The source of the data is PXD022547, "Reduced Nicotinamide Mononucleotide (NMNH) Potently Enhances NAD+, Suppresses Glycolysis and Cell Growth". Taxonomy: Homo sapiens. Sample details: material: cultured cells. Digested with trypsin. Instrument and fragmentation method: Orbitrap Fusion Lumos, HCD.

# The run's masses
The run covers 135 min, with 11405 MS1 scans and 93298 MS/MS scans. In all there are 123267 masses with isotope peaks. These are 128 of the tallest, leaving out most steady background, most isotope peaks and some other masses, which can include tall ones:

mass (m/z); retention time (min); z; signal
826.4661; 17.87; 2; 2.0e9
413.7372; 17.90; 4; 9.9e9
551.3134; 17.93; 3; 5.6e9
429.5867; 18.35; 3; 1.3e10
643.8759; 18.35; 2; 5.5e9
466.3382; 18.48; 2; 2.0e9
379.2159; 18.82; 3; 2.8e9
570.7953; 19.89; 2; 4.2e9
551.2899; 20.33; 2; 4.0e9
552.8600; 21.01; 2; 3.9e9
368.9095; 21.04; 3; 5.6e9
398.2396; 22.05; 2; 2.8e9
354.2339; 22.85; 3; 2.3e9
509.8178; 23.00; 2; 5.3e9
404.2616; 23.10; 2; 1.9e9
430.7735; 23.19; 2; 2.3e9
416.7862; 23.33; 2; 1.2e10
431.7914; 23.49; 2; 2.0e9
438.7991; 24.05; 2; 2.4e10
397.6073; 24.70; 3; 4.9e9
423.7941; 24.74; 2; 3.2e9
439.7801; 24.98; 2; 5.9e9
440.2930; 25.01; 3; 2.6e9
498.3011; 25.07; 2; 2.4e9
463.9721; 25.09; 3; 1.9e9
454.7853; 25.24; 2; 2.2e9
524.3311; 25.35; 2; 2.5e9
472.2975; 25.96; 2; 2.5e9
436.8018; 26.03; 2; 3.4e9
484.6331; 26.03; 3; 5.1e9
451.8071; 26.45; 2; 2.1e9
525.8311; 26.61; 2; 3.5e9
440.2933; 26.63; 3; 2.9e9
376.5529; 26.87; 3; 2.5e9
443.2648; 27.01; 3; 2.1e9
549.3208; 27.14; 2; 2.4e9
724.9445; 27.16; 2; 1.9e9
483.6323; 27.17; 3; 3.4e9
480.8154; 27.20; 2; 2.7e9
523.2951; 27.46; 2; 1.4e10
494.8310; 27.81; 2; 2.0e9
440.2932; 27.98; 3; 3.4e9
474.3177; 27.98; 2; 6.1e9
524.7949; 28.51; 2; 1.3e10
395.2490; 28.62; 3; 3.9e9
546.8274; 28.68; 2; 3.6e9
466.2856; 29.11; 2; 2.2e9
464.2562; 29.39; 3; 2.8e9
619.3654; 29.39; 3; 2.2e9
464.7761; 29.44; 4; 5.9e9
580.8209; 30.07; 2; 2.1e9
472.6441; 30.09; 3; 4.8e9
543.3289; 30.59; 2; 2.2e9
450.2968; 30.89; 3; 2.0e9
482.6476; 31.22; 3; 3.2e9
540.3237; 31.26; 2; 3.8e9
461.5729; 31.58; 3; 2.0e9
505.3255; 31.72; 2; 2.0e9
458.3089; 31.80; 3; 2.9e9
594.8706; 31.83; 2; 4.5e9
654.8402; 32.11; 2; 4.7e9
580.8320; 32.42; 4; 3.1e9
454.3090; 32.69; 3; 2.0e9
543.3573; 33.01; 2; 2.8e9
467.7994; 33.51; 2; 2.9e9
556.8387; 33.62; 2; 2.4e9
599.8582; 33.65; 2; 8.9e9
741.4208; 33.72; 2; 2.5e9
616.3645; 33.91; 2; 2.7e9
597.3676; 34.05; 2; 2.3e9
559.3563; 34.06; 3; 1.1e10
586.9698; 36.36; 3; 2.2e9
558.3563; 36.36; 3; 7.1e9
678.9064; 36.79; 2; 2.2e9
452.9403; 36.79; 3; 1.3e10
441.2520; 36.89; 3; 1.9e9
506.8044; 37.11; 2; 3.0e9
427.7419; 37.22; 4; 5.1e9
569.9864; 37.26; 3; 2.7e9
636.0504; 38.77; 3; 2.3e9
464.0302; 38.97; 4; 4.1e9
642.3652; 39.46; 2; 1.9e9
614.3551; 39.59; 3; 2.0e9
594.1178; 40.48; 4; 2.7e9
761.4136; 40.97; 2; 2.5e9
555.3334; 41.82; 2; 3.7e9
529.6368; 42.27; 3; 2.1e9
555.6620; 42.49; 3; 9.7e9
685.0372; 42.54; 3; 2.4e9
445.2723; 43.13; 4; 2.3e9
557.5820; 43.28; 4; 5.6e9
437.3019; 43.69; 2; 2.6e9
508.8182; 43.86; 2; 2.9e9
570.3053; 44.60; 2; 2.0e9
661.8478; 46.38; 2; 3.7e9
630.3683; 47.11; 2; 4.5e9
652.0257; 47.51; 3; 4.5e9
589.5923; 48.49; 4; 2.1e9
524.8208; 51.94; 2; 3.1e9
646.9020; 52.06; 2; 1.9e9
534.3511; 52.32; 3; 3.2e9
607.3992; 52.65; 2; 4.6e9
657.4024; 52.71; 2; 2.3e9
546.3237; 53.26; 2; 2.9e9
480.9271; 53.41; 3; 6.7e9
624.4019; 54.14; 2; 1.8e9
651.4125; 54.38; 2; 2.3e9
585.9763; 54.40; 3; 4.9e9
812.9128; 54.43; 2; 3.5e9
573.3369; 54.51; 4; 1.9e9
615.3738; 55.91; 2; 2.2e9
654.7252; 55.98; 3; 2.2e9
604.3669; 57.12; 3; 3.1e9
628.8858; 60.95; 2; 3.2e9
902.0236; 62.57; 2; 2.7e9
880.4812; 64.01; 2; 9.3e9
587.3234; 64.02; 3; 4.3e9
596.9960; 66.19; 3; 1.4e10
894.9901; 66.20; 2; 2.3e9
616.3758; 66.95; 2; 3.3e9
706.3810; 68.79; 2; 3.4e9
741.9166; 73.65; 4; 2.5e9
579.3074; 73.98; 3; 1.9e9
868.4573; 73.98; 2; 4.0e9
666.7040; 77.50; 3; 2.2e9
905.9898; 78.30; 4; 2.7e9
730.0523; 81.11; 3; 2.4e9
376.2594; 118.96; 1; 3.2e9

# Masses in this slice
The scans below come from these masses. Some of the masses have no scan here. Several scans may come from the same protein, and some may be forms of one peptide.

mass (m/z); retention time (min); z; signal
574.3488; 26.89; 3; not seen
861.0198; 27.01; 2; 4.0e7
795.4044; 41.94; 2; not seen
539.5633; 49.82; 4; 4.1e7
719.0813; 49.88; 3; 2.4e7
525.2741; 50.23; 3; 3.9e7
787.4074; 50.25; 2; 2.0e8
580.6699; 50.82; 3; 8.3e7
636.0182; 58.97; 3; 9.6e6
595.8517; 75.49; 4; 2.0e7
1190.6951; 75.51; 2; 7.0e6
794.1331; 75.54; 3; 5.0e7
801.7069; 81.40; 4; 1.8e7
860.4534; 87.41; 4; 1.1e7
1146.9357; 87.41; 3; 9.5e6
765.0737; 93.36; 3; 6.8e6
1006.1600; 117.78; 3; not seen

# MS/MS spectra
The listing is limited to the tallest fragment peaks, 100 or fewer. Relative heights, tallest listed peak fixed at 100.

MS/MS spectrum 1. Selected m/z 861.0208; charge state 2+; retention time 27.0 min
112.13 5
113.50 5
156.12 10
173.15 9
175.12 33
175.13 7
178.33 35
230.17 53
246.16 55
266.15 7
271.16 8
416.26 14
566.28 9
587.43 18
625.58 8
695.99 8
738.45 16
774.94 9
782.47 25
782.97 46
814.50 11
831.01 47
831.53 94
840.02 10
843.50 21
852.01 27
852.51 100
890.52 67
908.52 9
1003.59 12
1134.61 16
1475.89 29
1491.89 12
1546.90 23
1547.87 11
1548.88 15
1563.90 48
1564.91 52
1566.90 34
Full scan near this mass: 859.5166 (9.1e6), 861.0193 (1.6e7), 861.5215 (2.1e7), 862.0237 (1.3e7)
Assignment: (tmt)-K(tmt)MGDK(tmt)VEAR
Reliability: high, 98%
Protein: Pyruvate carboxylase, mitochondrial (PC, P11498)
Explained peaks: 852.51 [precursor-17^2+] | 831.53 [y5] | 890.52 [b4] | 246.16 [y2] | 230.17 [whole tag] | 175.12 [y1] | 1475.89 [b7] | 852.01 [precursor-18^2+] | 1546.90 [b8] | 587.43 [b1] | 738.45 [b7^2+] | 1134.61 [y8] | 416.26 [y5^2+] | 1003.59 [y7] | 814.50 [y5-17]

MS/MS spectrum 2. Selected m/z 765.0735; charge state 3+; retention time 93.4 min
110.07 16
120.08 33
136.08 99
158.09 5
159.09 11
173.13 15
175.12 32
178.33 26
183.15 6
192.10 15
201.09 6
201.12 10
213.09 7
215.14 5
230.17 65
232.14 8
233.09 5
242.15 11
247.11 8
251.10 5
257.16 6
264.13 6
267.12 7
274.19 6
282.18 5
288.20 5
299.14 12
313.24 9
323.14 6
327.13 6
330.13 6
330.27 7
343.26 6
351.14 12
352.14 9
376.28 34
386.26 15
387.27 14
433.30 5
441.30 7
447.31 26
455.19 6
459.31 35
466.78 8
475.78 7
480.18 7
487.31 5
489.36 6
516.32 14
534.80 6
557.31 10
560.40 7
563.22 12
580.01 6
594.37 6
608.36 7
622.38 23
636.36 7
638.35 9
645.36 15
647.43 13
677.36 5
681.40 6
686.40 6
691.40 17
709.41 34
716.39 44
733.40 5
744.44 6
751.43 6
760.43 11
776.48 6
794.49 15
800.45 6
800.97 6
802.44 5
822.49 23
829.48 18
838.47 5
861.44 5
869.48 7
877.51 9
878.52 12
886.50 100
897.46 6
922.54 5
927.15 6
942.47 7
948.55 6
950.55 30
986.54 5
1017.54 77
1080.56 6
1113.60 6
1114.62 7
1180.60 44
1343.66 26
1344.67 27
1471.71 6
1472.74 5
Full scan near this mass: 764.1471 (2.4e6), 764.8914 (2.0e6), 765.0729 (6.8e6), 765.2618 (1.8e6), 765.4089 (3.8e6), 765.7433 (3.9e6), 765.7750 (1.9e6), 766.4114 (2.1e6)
Assignment: TK(tmt)YSLQYYMGLAEELVR
Reliability: high, 99%
Protein: Pyruvate carboxylase, mitochondrial (PC, P11498)
Explained peaks: 886.50 [y8] | 136.08 [immonium Y] | 1017.54 [y9] | 230.17 [whole tag] | 1180.60 [y10] | 716.39 [y6] | 459.31 [b2] | 709.41 [b4] | 175.12 [y1] | 950.55 [b6] | 1344.67 [y11 M+1] | 1343.66 [y11] | 822.49 [b5] | 622.38 [b3] | 829.48 [y7] | 691.40 [b4-18] | 173.13 [internal-SL-28] | 794.49 [a5] | 645.36 [y5] | 387.27 [y3] | 516.32 [y4] | 299.14 [internal-YY-28] | 242.15 [internal-LQ] | 201.12 [internal-SL] | 557.31 [b7^2+] | 466.78 [b6-18^2+] | 441.30 [b2-18] | 608.36 [internal-K(tmt)YS] | 475.78 [b6^2+] | 869.48 [y8-17] | 1471.71 [y12] | 327.13 [internal-YY] | 594.37 [a3] | 201.09 [internal-AE] | 1113.60 [b7] | 274.19 [y2] | 455.19 [internal-QYY] | 330.13 [internal-AEE] | 257.16 [y2-17] | 233.09 [internal-YS-18] | 158.09 [y1-17] | 251.10 [internal-YS]

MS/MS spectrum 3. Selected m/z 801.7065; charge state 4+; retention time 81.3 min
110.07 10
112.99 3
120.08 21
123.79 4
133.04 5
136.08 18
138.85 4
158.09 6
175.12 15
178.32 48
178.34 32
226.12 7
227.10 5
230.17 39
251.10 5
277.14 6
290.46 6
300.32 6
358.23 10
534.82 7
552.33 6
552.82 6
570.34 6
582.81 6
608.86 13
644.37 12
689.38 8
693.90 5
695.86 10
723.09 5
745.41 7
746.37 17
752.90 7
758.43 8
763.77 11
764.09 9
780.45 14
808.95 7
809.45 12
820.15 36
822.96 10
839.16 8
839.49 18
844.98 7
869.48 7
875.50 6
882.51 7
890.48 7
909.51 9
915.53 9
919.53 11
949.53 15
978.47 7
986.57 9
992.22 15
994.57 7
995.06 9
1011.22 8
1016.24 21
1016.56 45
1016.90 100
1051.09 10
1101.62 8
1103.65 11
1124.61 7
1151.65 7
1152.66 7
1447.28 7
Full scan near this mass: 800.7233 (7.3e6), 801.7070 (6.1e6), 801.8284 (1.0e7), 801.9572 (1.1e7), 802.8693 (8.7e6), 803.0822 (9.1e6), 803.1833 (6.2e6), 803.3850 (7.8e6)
Assignment: (tmt)-QIC(cam)DK(tmt)LAVEETK(tmt)GELLLQLC(cam)R
Reliability: high, 99%
Protein: N-alpha-acetyltransferase 15, NatA auxiliary subunit (NAA15, Q9BXJ9)
Explained peaks: 230.17 [whole tag] | 820.15 [y17^3+] | 839.49 [b16^3+ M+1] | 746.37 [b4] | 175.12 [y1] | 949.53 [y20^3+] | 780.45 [y11^2+] | 608.86 [b6^2+] | 644.37 [b7^2+] | 919.53 [b18^3+] | 763.77 [b14^3+] | 1103.65 [b5] | 1051.09 [y16^2+] | 358.23 [b1] | 822.96 [b10^2+] | 915.53 [y7] | 909.51 [y13^2+] | 1101.62 [y9] | 839.16 [b16^3+] | 689.38 [y5] | 758.43 [b9^2+] | 844.98 [y12^2+] | 994.57 [y15^2+] | 552.33 [b5^2+] | 158.09 [y1-17] | 693.90 [b8^2+] | 133.04 [immonium C(cam)]

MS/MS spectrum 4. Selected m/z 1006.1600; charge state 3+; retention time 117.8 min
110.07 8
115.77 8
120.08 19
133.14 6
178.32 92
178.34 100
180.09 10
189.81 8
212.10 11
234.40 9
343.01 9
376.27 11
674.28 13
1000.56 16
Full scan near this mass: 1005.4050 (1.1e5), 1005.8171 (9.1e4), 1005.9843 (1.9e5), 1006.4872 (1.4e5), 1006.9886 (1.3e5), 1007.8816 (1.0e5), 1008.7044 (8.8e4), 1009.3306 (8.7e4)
Assignment: unassigned

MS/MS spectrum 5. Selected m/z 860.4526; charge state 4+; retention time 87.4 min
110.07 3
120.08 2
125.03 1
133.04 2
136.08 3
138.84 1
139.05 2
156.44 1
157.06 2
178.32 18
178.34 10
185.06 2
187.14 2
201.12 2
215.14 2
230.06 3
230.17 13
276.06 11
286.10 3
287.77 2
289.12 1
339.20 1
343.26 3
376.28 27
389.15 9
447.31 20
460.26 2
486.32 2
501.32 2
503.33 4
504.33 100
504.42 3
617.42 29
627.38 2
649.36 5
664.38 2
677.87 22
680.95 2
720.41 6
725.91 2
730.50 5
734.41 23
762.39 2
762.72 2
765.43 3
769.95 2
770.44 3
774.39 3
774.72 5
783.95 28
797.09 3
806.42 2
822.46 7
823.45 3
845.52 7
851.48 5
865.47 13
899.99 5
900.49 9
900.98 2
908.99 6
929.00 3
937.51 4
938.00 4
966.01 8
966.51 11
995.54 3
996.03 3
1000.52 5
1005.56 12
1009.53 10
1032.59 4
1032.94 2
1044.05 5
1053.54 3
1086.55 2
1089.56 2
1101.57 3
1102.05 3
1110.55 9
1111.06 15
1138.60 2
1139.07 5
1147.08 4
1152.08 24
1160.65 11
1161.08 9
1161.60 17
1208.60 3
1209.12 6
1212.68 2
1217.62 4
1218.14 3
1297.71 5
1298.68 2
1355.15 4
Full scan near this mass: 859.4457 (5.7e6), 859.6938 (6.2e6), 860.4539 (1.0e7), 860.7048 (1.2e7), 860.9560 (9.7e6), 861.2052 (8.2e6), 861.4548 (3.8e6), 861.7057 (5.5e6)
Assignment: (tmt)-IGTYTGPLQHGIVYSGGSSDTIC(cam)DLLGAK(tmt)
Reliability: high, 99%
Protein: Cytosolic purine 5'-nucleotidase (NT5C2, P49902)
Explained peaks: 504.33 [y3] | 617.42 [y4] | 783.95 [b13^2+] | 376.28 [y1] | 1152.08 [b21-18^2+] | 734.41 [b12^2+] | 677.87 [b11^2+] | 447.31 [y2] | 1111.06 [b20^2+ M+1] | 865.47 [b14^2+] | 230.17 [whole tag] | 1005.56 [y7] | 1160.65 [b9] | 276.06 [internal-C(cam)D] | 966.51 [b17^2+ M+1] | 1009.53 [b18^2+] | 1110.55 [b20^2+] | 1161.08 [b21^2+] | 389.15 [internal-IC(cam)D] | 900.49 [b15-18^2+ M+1] | 966.01 [b17^2+] | 822.46 [b6] | 845.52 [y6] | 908.99 [b15^2+] | 1209.12 [b22-17^2+] | 649.36 [b10^2+] | 899.99 [b15-18^2+] | 1000.52 [b18-18^2+] | 1044.05 [b19-18^2+] | 730.50 [y5] | 1297.71 [b10] | 937.51 [b16^2+] | 1355.15 [b24^2+] | 1217.62 [b22^2+] | 1032.59 [b8] | 110.07 [immonium H] | 343.26 [b1] | 136.08 [immonium Y] | 774.39 [y13-18^2+] | 765.43 [b5] | 1102.05 [b20-17^2+] | 501.32 [b3] | 664.38 [b4] | 486.32 [y3-18] | 187.14 [internal-TI-28] | 215.14 [internal-TI] | 133.04 [immonium C(cam)] | 289.12 [internal-SGGS] | 339.20 [internal-PLQ]

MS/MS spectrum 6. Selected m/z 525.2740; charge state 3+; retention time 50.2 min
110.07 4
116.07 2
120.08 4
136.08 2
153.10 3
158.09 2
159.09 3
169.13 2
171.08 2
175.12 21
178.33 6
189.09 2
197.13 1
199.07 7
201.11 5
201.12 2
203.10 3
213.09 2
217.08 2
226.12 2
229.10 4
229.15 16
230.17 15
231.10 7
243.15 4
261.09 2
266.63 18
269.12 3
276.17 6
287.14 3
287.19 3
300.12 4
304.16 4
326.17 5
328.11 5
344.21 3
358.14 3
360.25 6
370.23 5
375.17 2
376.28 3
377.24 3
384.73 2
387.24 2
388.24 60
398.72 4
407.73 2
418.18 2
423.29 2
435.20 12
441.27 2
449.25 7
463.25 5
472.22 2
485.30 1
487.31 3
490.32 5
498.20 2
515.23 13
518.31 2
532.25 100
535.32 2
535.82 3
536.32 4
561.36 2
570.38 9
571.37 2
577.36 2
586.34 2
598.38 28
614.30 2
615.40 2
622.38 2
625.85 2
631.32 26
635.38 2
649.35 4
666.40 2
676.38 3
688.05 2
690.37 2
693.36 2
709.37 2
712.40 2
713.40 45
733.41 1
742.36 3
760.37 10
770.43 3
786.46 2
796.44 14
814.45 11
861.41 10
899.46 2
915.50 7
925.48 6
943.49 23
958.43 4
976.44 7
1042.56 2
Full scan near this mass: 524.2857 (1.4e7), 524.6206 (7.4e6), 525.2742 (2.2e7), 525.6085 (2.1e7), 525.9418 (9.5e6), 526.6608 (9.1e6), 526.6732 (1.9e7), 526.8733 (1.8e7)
Assignment: (tmt)-GTPLDTEVPMER
Reliability: high, 99%
Protein: Pyruvate carboxylase, mitochondrial (PC, P11498)
Explained peaks: 532.25 [y4] | 388.24 [b2] | 713.40 [b5] | 598.38 [b4] | 631.32 [y5] | 943.49 [b7] | 175.12 [y1] | 266.63 [y4^2+] | 230.17 [whole tag] | 796.44 [b6-18] | 515.23 [y4-17] | 435.20 [y3] | 814.45 [b6] | 760.37 [y6] | 861.41 [y7] | 570.38 [a4] | 976.44 [y8] | 915.50 [a7] | 199.07 [internal-DT-18] | 231.10 [internal-TE] | 925.48 [b7-18] | 360.25 [a2] | 201.11 [internal-PM-28] | 370.23 [b2-18] | 326.17 [internal-PLD] | 958.43 [y8-18] | 229.10 [internal-PM] | 304.16 [y2] | 358.14 [internal-PME] | 287.14 [y2-17] | 203.10 [internal-TE-28] | 287.19 [b1] | 742.36 [y6-18] | 418.18 [y3-17] | 158.09 [y1-17] | 189.09 [internal-DT-28] | 213.09 [internal-TE-18] | 1042.56 [b8] | 169.13 [internal-VP-28] | 217.08 [internal-DT] | 786.46 [a6] | 614.30 [y5-17] | 261.09 [internal-ME] | 485.30 [b3] | 197.13 [internal-VP]

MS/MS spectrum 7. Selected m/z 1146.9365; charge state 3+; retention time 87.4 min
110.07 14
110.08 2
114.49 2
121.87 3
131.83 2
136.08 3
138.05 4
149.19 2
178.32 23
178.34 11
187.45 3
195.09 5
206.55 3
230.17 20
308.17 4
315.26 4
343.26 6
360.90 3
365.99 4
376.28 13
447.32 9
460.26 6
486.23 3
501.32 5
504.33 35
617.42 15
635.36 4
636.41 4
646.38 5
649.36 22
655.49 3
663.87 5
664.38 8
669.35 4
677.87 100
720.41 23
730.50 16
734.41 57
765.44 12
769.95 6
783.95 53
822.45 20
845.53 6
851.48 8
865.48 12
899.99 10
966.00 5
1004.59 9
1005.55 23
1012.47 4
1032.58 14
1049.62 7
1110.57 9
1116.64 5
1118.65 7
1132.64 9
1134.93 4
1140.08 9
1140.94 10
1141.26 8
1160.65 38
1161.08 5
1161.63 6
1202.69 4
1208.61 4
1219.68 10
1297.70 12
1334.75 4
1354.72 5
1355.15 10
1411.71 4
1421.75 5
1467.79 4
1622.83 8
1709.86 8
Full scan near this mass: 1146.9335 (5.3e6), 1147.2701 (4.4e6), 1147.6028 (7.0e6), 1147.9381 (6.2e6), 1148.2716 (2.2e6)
Same neutral mass as scan 5, at another charge and at about the same time. Shared peaks include scan 5's b24^2+, y1, y2, y3, y4, y5, y6 and y7.
Assignment: (tmt)-IGTYTGPLQHGIVYSGGSSDTIC(cam)DLLGAK(tmt)
Reliability: high, 99%
Protein: Cytosolic purine 5'-nucleotidase (NT5C2, P49902)
Explained peaks: 677.87 [b11^2+] | 734.41 [b12^2+] | 783.95 [b13^2+] | 1160.65 [b9] | 504.33 [y3] | 1005.55 [y7] | 649.36 [b10^2+] | 230.17 [whole tag] | 822.45 [b6] | 730.50 [y5] | 617.42 [y4] | 1032.58 [b8] | 110.07 [immonium H] | 376.28 [y1] | 865.48 [b14^2+] | 765.44 [b5] | 1297.70 [b10] | 899.99 [b15-18^2+] | 1219.68 [y9] | 1140.94 [precursor-18^3+] | 1355.15 [b24^2+] | 1004.59 [a8] | 1140.08 [y20^2+] | 447.32 [y2] | 1110.57 [b20^2+] | 1141.26 [precursor-17^3+] | 1622.83 [y14] | 1709.86 [y15] | 664.38 [b4] | 1118.65 [y8] | 343.26 [b1] | 845.53 [y6] | 1354.72 [b11] | 1421.75 [y11] | 195.09 [internal-HG] | 646.38 [b4-18] | 1161.08 [b21^2+] | 501.32 [b3] | 966.00 [b17^2+] | 1208.61 [b22-18^2+] | 1467.79 [b12] | 669.35 [b11-17^2+] | 1411.71 [b25^2+] | 308.17 [internal-HGI] | 315.26 [a1] | 1202.69 [y9-17] | 136.08 [immonium Y]

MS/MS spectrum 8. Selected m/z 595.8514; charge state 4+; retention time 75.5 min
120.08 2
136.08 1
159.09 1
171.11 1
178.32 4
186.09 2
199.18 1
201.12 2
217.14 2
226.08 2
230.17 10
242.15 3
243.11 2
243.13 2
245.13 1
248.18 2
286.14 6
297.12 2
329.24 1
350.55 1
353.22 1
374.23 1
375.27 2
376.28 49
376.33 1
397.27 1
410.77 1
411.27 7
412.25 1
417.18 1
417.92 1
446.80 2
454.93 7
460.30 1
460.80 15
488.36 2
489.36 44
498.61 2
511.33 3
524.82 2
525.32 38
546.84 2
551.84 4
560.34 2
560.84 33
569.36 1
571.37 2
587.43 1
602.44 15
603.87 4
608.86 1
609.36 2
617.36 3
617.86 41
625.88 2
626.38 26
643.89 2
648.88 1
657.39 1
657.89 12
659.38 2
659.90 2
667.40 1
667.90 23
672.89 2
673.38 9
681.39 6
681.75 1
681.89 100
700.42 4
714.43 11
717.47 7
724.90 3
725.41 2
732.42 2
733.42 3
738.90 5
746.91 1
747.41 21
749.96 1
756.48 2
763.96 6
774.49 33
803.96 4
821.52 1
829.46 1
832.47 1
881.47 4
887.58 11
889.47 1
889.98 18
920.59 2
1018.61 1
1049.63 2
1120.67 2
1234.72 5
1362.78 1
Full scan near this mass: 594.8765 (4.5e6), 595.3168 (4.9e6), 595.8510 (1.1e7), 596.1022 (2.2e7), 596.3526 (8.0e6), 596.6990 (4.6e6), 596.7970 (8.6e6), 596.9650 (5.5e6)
Assignment: (tmt)-K(tmt)AYVEANQMLGDLIK(tmt)
Reliability: high, 99%
Protein: Pyruvate carboxylase, mitochondrial (PC, P11498)
Explained peaks: 681.89 [b8^2+] | 376.28 [y1] | 489.36 [y2] | 617.86 [b7^2+] | 525.32 [b5^2+] | 774.49 [y5] | 560.84 [b6^2+] | 747.41 [b9^2+] | 889.98 [b12^2+] | 460.80 [b4^2+] | 602.44 [y3] | 887.58 [y6] | 230.17 [whole tag] | 673.38 [b8-17^2+] | 717.47 [y4] | 411.27 [b3^2+] | 286.14 [internal-LGD] | 738.90 [b9-17^2+] | 1234.72 [b7] | 551.84 [b6-18^2+] | 881.47 [b12-17^2+] | 803.96 [b10^2+] | 1049.63 [b5] | 1120.67 [b6] | 217.14 [internal-ML-28] | 920.59 [b4] | 756.48 [y5-18] | 186.09 [internal-AN] | 672.89 [b8-18^2+] | 609.36 [b7-17^2+] | 243.11 [internal-NQ] | 608.86 [b7-18^2+] | 832.47 [b11^2+] | 1362.78 [b8] | 136.08 [immonium Y] | 417.18 [internal-MLGD] | 587.43 [b1] | 245.13 [internal-ML] | 1018.61 [y7] | 171.11 [internal-LG] | 821.52 [b3]

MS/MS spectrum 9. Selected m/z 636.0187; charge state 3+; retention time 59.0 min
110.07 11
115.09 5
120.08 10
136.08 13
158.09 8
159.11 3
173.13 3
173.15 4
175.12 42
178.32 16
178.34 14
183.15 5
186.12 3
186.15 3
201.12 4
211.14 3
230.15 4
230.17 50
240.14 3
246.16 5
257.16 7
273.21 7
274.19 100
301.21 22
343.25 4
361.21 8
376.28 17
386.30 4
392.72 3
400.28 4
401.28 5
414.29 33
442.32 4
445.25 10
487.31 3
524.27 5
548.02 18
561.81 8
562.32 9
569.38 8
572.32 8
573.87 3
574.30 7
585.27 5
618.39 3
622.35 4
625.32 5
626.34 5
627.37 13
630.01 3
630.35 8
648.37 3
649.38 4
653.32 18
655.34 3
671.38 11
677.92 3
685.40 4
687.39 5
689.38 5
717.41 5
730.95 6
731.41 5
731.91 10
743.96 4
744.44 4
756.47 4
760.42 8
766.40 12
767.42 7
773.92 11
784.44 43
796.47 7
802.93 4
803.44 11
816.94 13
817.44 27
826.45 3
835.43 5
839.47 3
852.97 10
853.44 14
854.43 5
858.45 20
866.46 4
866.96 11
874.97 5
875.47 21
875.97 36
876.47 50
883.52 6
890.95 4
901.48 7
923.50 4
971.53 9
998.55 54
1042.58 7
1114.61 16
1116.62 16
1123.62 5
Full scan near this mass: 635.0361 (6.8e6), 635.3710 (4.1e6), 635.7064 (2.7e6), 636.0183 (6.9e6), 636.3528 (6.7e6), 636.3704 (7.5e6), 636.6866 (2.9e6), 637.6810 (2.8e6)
Assignment: (tmt)-MYELSLRPIEGNVR
Reliability: high, 99%
Protein: Rho GTPase-activating protein 35 (ARHGAP35, Q9NRY4)
Explained peaks: 274.19 [y2] | 230.17 [whole tag] | 784.44 [y7] | 175.12 [y1] | 653.32 [b3] | 853.44 [b5] | 627.37 [y11^2+] | 816.94 [b12^2+] | 136.08 [immonium Y] | 766.40 [b4] | 445.25 [y4] | 562.32 [y10-17^2+] | 561.81 [b7^2+] | 630.35 [precursor-17^3+] | 361.21 [b1] | 158.09 [y1-17] | 767.42 [y7-17] | 257.16 [y2-17] | 574.30 [y5] | 524.27 [b2] | 687.39 [y6] | 625.32 [a3] | 835.43 [b5-18] | 731.41 [b10^2+] | 1123.62 [y10-17] | 866.46 [b13^2+] | 923.50 [y8-17] | 392.72 [y7^2+] | 630.01 [precursor-18^3+]

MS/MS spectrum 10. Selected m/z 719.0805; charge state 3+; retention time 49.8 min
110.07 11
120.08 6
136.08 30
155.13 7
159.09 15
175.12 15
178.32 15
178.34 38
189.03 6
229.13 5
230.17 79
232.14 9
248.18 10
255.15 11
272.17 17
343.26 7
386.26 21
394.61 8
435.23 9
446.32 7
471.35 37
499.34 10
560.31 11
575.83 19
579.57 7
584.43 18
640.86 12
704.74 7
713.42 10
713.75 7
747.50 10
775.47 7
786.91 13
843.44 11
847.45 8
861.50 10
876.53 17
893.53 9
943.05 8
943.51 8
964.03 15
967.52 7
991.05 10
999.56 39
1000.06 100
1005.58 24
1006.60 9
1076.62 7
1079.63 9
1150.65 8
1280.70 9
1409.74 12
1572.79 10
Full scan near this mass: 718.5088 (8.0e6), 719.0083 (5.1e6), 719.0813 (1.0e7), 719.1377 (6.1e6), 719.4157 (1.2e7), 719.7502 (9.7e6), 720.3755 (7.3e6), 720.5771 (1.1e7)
Assignment: LK(tmt)IYEEAWTK(tmt)YPR
Reliability: high, 99%
Protein: N-alpha-acetyltransferase 15, NatA auxiliary subunit (NAA15, Q9BXJ9)
Explained peaks: 230.17 [whole tag] | 471.35 [b2] | 136.08 [immonium Y] | 1005.58 [b6] | 575.83 [y7^2+] | 584.43 [b3] | 876.53 [b5] | 272.17 [y2] | 175.12 [y1] | 159.09 [immonium W] | 255.15 [y2-17] | 991.05 [b12^2+] | 747.50 [b4] | 1079.63 [y6] | 893.53 [y5] | 435.23 [y3] | 1150.65 [y7] | 1076.62 [b7] | 775.47 [y4-17]

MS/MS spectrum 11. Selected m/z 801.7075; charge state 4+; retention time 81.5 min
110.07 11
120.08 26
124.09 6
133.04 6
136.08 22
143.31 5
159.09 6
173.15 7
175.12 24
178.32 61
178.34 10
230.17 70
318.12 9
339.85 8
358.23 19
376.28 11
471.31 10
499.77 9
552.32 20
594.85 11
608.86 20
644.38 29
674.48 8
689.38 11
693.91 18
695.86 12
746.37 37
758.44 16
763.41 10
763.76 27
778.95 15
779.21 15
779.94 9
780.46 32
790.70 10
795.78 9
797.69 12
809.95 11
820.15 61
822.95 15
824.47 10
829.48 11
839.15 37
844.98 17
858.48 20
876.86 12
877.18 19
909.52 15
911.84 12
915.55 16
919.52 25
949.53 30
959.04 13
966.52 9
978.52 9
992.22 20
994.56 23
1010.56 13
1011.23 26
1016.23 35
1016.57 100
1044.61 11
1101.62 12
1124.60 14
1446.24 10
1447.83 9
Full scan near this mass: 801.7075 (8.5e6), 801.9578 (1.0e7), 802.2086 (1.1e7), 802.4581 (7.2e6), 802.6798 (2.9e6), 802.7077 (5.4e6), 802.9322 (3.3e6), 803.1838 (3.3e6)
The same precursor as scan 3 and at about the same time. Recurring here: that scan's y7, y9, y11^2+, y12^2+, y13^2+, y15^2+, y17^3+ and y20^3+.
Assignment: (tmt)-QIC(cam)DK(tmt)LAVEETK(tmt)GELLLQLC(cam)R
Reliability: high, 99%
Protein: N-alpha-acetyltransferase 15, NatA auxiliary subunit (NAA15, Q9BXJ9)
Explained peaks: 230.17 [whole tag] | 820.15 [y17^3+] | 746.37 [b4] | 839.15 [b16^3+] | 780.46 [y11^2+] | 949.53 [y20^3+] | 644.38 [b7^2+] | 763.76 [b14^3+] | 919.52 [b18^3+] | 175.12 [y1] | 994.56 [y15^2+] | 552.32 [b5^2+] | 858.48 [y18^3+] | 608.86 [b6^2+] | 358.23 [b1] | 693.91 [b8^2+] | 844.98 [y12^2+] | 758.44 [b9^2+] | 915.55 [y7] | 909.52 [y13^2+] | 822.95 [b10^2+] | 959.04 [y14^2+] | 1010.56 [b20^3+] | 876.86 [b17^3+] | 1101.62 [y9] | 911.84 [y19^3+] | 689.38 [y5] | 471.31 [b2] | 318.12 [y2-17] | 133.04 [immonium C(cam)]

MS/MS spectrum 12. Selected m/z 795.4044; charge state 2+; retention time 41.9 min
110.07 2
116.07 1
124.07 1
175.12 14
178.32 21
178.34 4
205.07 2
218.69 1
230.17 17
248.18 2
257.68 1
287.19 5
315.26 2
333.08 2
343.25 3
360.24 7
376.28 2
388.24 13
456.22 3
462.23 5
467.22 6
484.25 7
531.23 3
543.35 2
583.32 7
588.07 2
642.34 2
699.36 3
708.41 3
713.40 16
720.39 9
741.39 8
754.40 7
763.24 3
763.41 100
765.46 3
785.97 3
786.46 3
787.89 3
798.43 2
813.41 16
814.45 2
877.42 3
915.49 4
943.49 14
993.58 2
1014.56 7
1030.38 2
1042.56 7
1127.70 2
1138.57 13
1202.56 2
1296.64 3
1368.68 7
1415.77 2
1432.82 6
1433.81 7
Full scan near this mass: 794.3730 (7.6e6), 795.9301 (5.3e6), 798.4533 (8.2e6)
Relative to scan 6, this peptide measures about 15.99 Da heavier. Recurring here: that scan's b1, b2, b5, b6, b7, b8 and y1.
Assignment: (tmt)-GTPLDTEVPM(ox)ER
Reliability: high, 99%
Protein: Pyruvate carboxylase, mitochondrial (PC, P11498)
Explained peaks: 763.41 [precursor-64^2+] | 230.17 [whole tag] | 813.41 [y7-64] | 713.40 [b5] | 943.49 [b7] | 175.12 [y1] | 388.24 [b2] | 1138.57 [y10-64] | 1042.56 [b8] | 360.24 [a2] | 583.32 [y5-64] | 484.25 [y4-64] | 287.19 [b1] | 915.49 [a7] | 786.46 [a6] | 531.23 [y4-17] | 814.45 [b6] | 1202.56 [y10]

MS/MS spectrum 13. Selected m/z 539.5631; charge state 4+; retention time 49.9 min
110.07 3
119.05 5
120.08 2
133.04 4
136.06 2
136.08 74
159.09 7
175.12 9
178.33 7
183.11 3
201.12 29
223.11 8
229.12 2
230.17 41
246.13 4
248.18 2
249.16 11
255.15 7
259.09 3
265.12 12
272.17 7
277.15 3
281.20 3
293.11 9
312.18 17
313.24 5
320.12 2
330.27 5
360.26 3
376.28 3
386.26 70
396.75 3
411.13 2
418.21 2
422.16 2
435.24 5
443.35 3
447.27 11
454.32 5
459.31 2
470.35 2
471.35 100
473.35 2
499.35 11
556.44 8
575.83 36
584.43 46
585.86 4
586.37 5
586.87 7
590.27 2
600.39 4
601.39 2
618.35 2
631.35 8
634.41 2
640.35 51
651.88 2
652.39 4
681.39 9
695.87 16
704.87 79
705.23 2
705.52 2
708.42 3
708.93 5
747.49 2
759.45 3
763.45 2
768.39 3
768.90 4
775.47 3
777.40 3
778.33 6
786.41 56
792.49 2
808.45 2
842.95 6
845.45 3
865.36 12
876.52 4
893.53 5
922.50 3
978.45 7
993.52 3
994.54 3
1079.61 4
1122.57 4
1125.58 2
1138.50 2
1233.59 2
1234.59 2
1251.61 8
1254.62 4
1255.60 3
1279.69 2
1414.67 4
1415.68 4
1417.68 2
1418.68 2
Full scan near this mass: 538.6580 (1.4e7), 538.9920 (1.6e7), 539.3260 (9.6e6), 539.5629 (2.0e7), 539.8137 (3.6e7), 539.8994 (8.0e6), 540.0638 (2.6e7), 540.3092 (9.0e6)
Same neutral mass as scan 10, at another charge and at about the same time. The peaks in common include scan 10's b2, b3, y1, y2, y3, y5 and y7^2+.
Assignment: LK(tmt)IYEEAWTK(tmt)YPR
Reliability: high, 99%
Protein: N-alpha-acetyltransferase 15, NatA auxiliary subunit (NAA15, Q9BXJ9)
Explained peaks: 471.35 [b2] | 704.87 [y9^2+] | 136.08 [immonium Y] | 786.41 [y10^2+] | 640.35 [y8^2+] | 584.43 [b3] | 230.17 [whole tag] | 575.83 [y7^2+] | 695.87 [y9-18^2+] | 265.12 [internal-YE-28] | 249.16 [internal-IY-28] | 447.27 [y5^2+] | 175.12 [y1] | 293.11 [internal-YE] | 681.39 [y12^3+] | 556.44 [a3] | 631.35 [y8-18^2+] | 159.09 [immonium W] | 272.17 [y2] | 255.15 [y2-17] | 842.95 [y11^2+] | 435.24 [y3] | 893.53 [y5] | 454.32 [b2-17] | 443.35 [a2] | 259.09 [internal-EE] | 775.47 [y4-17] | 396.75 [y4^2+] | 777.40 [y10-18^2+] | 277.15 [internal-IY] | 459.31 [internal-TK(tmt)] | 1279.69 [y8] | 422.16 [internal-YEE] | 792.49 [y4] | 808.45 [internal-WTK(tmt)Y] | 763.45 [internal-K(tmt)IYE] | 418.21 [y3-17]

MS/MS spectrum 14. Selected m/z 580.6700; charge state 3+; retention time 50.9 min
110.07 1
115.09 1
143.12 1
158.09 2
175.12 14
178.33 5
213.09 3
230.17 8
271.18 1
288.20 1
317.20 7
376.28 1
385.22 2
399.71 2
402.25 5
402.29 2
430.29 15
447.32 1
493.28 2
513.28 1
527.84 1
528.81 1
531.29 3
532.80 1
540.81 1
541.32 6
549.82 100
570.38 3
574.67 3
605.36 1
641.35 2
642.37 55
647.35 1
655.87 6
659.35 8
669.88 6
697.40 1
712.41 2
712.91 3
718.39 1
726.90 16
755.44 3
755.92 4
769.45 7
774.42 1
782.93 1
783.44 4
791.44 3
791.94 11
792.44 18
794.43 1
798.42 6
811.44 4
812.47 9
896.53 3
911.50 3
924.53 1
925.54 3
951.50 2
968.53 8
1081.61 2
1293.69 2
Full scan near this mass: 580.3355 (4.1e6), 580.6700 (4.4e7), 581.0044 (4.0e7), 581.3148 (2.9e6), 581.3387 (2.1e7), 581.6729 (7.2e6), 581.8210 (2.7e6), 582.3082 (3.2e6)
Assignment: (tmt)-SLPDLGLRQENIR
Reliability: high, 99%
Protein: Pyruvate carboxylase, mitochondrial (PC, P11498)
Explained peaks: 549.82 [y9^2+] | 642.37 [b4] | 726.90 [b11^2+] | 430.29 [b2] | 175.12 [y1] | 812.47 [b6] | 659.35 [y5] | 968.53 [y8-17] | 230.17 [whole tag] | 317.20 [b1] | 798.42 [y6-17] | 669.88 [b10^2+] | 541.32 [y9-17^2+] | 655.87 [y11^2+] | 402.25 [y3] | 783.44 [b12^2+] | 531.29 [y4] | 213.09 [internal-PD] | 712.91 [y12^2+ M+1] | 911.50 [y7-17] | 574.67 [precursor-18^3+] | 755.44 [b5] | 402.29 [a2] | 399.71 [y6-17^2+] | 158.09 [y1-17] | 1081.61 [y9-17] | 712.41 [y12^2+] | 493.28 [y8^2+] | 1293.69 [y11-17] | 385.22 [y3-17] | 647.35 [y11-17^2+] | 540.81 [y9-18^2+] | 605.36 [b9^2+] | 288.20 [y2] | 718.39 [b11-17^2+] | 513.28 [y4-18] | 271.18 [y2-17]

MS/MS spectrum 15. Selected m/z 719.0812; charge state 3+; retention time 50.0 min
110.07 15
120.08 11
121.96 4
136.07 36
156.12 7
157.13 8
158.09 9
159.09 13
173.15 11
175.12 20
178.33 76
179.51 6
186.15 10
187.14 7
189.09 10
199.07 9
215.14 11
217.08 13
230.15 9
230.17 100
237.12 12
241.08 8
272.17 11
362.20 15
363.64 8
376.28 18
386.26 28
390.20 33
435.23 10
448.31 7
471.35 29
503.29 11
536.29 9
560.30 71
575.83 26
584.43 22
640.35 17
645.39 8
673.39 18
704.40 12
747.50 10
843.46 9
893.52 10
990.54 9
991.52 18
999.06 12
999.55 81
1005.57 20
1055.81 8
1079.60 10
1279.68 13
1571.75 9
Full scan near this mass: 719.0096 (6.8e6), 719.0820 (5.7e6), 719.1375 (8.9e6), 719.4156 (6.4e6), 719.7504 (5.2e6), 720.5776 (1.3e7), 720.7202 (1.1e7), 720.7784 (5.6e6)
The same neutral mass as scan 13, at another charge and at about the same time. Shared peaks include scan 13's b3, y1, y2, y3, y5, y7^2+, y8 and y8^2+.
Assignment: LK(tmt)IYEEAWTK(tmt)YPR
Reliability: high, 99%
Protein: N-alpha-acetyltransferase 15, NatA auxiliary subunit (NAA15, Q9BXJ9)
Explained peaks: 230.17 [whole tag] | 136.07 [immonium Y] | 471.35 [b2] | 575.83 [y7^2+] | 584.43 [b3] | 175.12 [y1] | 1005.57 [b6] | 640.35 [y8^2+] | 1279.68 [y8] | 159.09 [immonium W] | 272.17 [y2] | 503.29 [b6^2+] | 435.23 [y3] | 893.52 [y5] | 747.50 [b4] | 1079.60 [y6] | 158.09 [y1-17] | 645.39 [internal-WTK(tmt)]

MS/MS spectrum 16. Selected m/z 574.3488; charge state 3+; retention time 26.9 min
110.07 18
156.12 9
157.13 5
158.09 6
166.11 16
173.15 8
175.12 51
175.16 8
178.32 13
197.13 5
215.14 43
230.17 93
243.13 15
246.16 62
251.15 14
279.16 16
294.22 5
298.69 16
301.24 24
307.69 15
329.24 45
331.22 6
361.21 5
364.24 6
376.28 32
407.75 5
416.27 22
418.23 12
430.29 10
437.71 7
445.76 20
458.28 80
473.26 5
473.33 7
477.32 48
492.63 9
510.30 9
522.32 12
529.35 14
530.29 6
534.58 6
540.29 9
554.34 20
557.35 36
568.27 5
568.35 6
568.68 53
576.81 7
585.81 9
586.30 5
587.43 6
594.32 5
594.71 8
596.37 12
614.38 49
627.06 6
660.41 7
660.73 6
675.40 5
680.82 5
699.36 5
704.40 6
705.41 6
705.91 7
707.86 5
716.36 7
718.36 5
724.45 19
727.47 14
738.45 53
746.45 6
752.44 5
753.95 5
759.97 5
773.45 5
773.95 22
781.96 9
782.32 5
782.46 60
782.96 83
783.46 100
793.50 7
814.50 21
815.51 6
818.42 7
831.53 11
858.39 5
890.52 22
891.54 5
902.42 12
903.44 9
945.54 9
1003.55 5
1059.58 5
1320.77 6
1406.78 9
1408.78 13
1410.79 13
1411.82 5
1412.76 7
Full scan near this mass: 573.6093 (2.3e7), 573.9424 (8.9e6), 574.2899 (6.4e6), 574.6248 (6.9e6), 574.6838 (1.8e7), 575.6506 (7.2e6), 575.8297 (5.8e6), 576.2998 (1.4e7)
Same neutral mass as scan 1, at another charge and at about the same time. The peaks in common include scan 1's b1, b4, b7^2+, y1, y2, y5 and y5^2+.
Assignment: (tmt)-K(tmt)MGDK(tmt)VEAR
Reliability: fairly high, 95%
Protein: Pyruvate carboxylase, mitochondrial (PC, P11498)
Explained peaks: 230.17 [whole tag] | 246.16 [y2] | 568.68 [precursor-17^3+] | 738.45 [b7^2+] | 175.12 [y1] | 416.27 [y5^2+] | 890.52 [b4] | 773.95 [b8^2+] | 814.50 [y5-17] | 445.76 [b4^2+] | 831.53 [y5] | 587.43 [b1] | 158.09 [y1-17] | 568.35 [precursor-18^3+] | 1003.55 [y7] | 407.75 [y5-17^2+] | 294.22 [b1^2+]

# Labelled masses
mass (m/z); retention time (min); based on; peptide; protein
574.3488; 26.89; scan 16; (tmt)-K(tmt)MGDK(tmt)VEAR; PC
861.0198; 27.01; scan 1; (tmt)-K(tmt)MGDK(tmt)VEAR; PC
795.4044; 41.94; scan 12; (tmt)-GTPLDTEVPM(ox)ER; PC
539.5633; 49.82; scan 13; LK(tmt)IYEEAWTK(tmt)YPR; NAA15
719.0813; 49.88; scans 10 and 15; LK(tmt)IYEEAWTK(tmt)YPR; NAA15
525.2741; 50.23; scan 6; (tmt)-GTPLDTEVPMER; PC
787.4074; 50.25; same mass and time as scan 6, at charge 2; (tmt)-GTPLDTEVPMER; PC
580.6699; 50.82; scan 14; (tmt)-SLPDLGLRQENIR; PC
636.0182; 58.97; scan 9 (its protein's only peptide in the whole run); (tmt)-MYELSLRPIEGNVR; ARHGAP35 (rests on one peptide)
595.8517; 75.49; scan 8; (tmt)-K(tmt)AYVEANQMLGDLIK(tmt); PC
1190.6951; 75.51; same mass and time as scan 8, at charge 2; (tmt)-K(tmt)AYVEANQMLGDLIK(tmt); PC
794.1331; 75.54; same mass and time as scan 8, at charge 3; (tmt)-K(tmt)AYVEANQMLGDLIK(tmt); PC
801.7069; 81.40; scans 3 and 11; (tmt)-QIC(cam)DK(tmt)LAVEETK(tmt)GELLLQLC(cam)R; NAA15
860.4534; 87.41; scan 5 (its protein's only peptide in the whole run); (tmt)-IGTYTGPLQHGIVYSGGSSDTIC(cam)DLLGAK(tmt); NT5C2 (rests on one peptide)
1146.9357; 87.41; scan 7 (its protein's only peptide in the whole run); (tmt)-IGTYTGPLQHGIVYSGGSSDTIC(cam)DLLGAK(tmt); NT5C2 (rests on one peptide)
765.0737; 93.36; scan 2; TK(tmt)YSLQYYMGLAEELVR; PC
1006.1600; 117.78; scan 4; not assigned; -

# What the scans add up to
- Scans 1, 2, 6, 8, 12, 14 and 16: 5 peptides of Pyruvate carboxylase, mitochondrial (PC, P11498). These scans cover residues 148-156, 356-368, 716-732, 819-830 and 892-906 of its 1178 residues.
- Scans 3, 10, 11, 13 and 15: 2 peptides of N-alpha-acetyltransferase 15, NatA auxiliary subunit (NAA15, Q9BXJ9). These scans cover residues 219-239 and 277-289 of its 866 residues.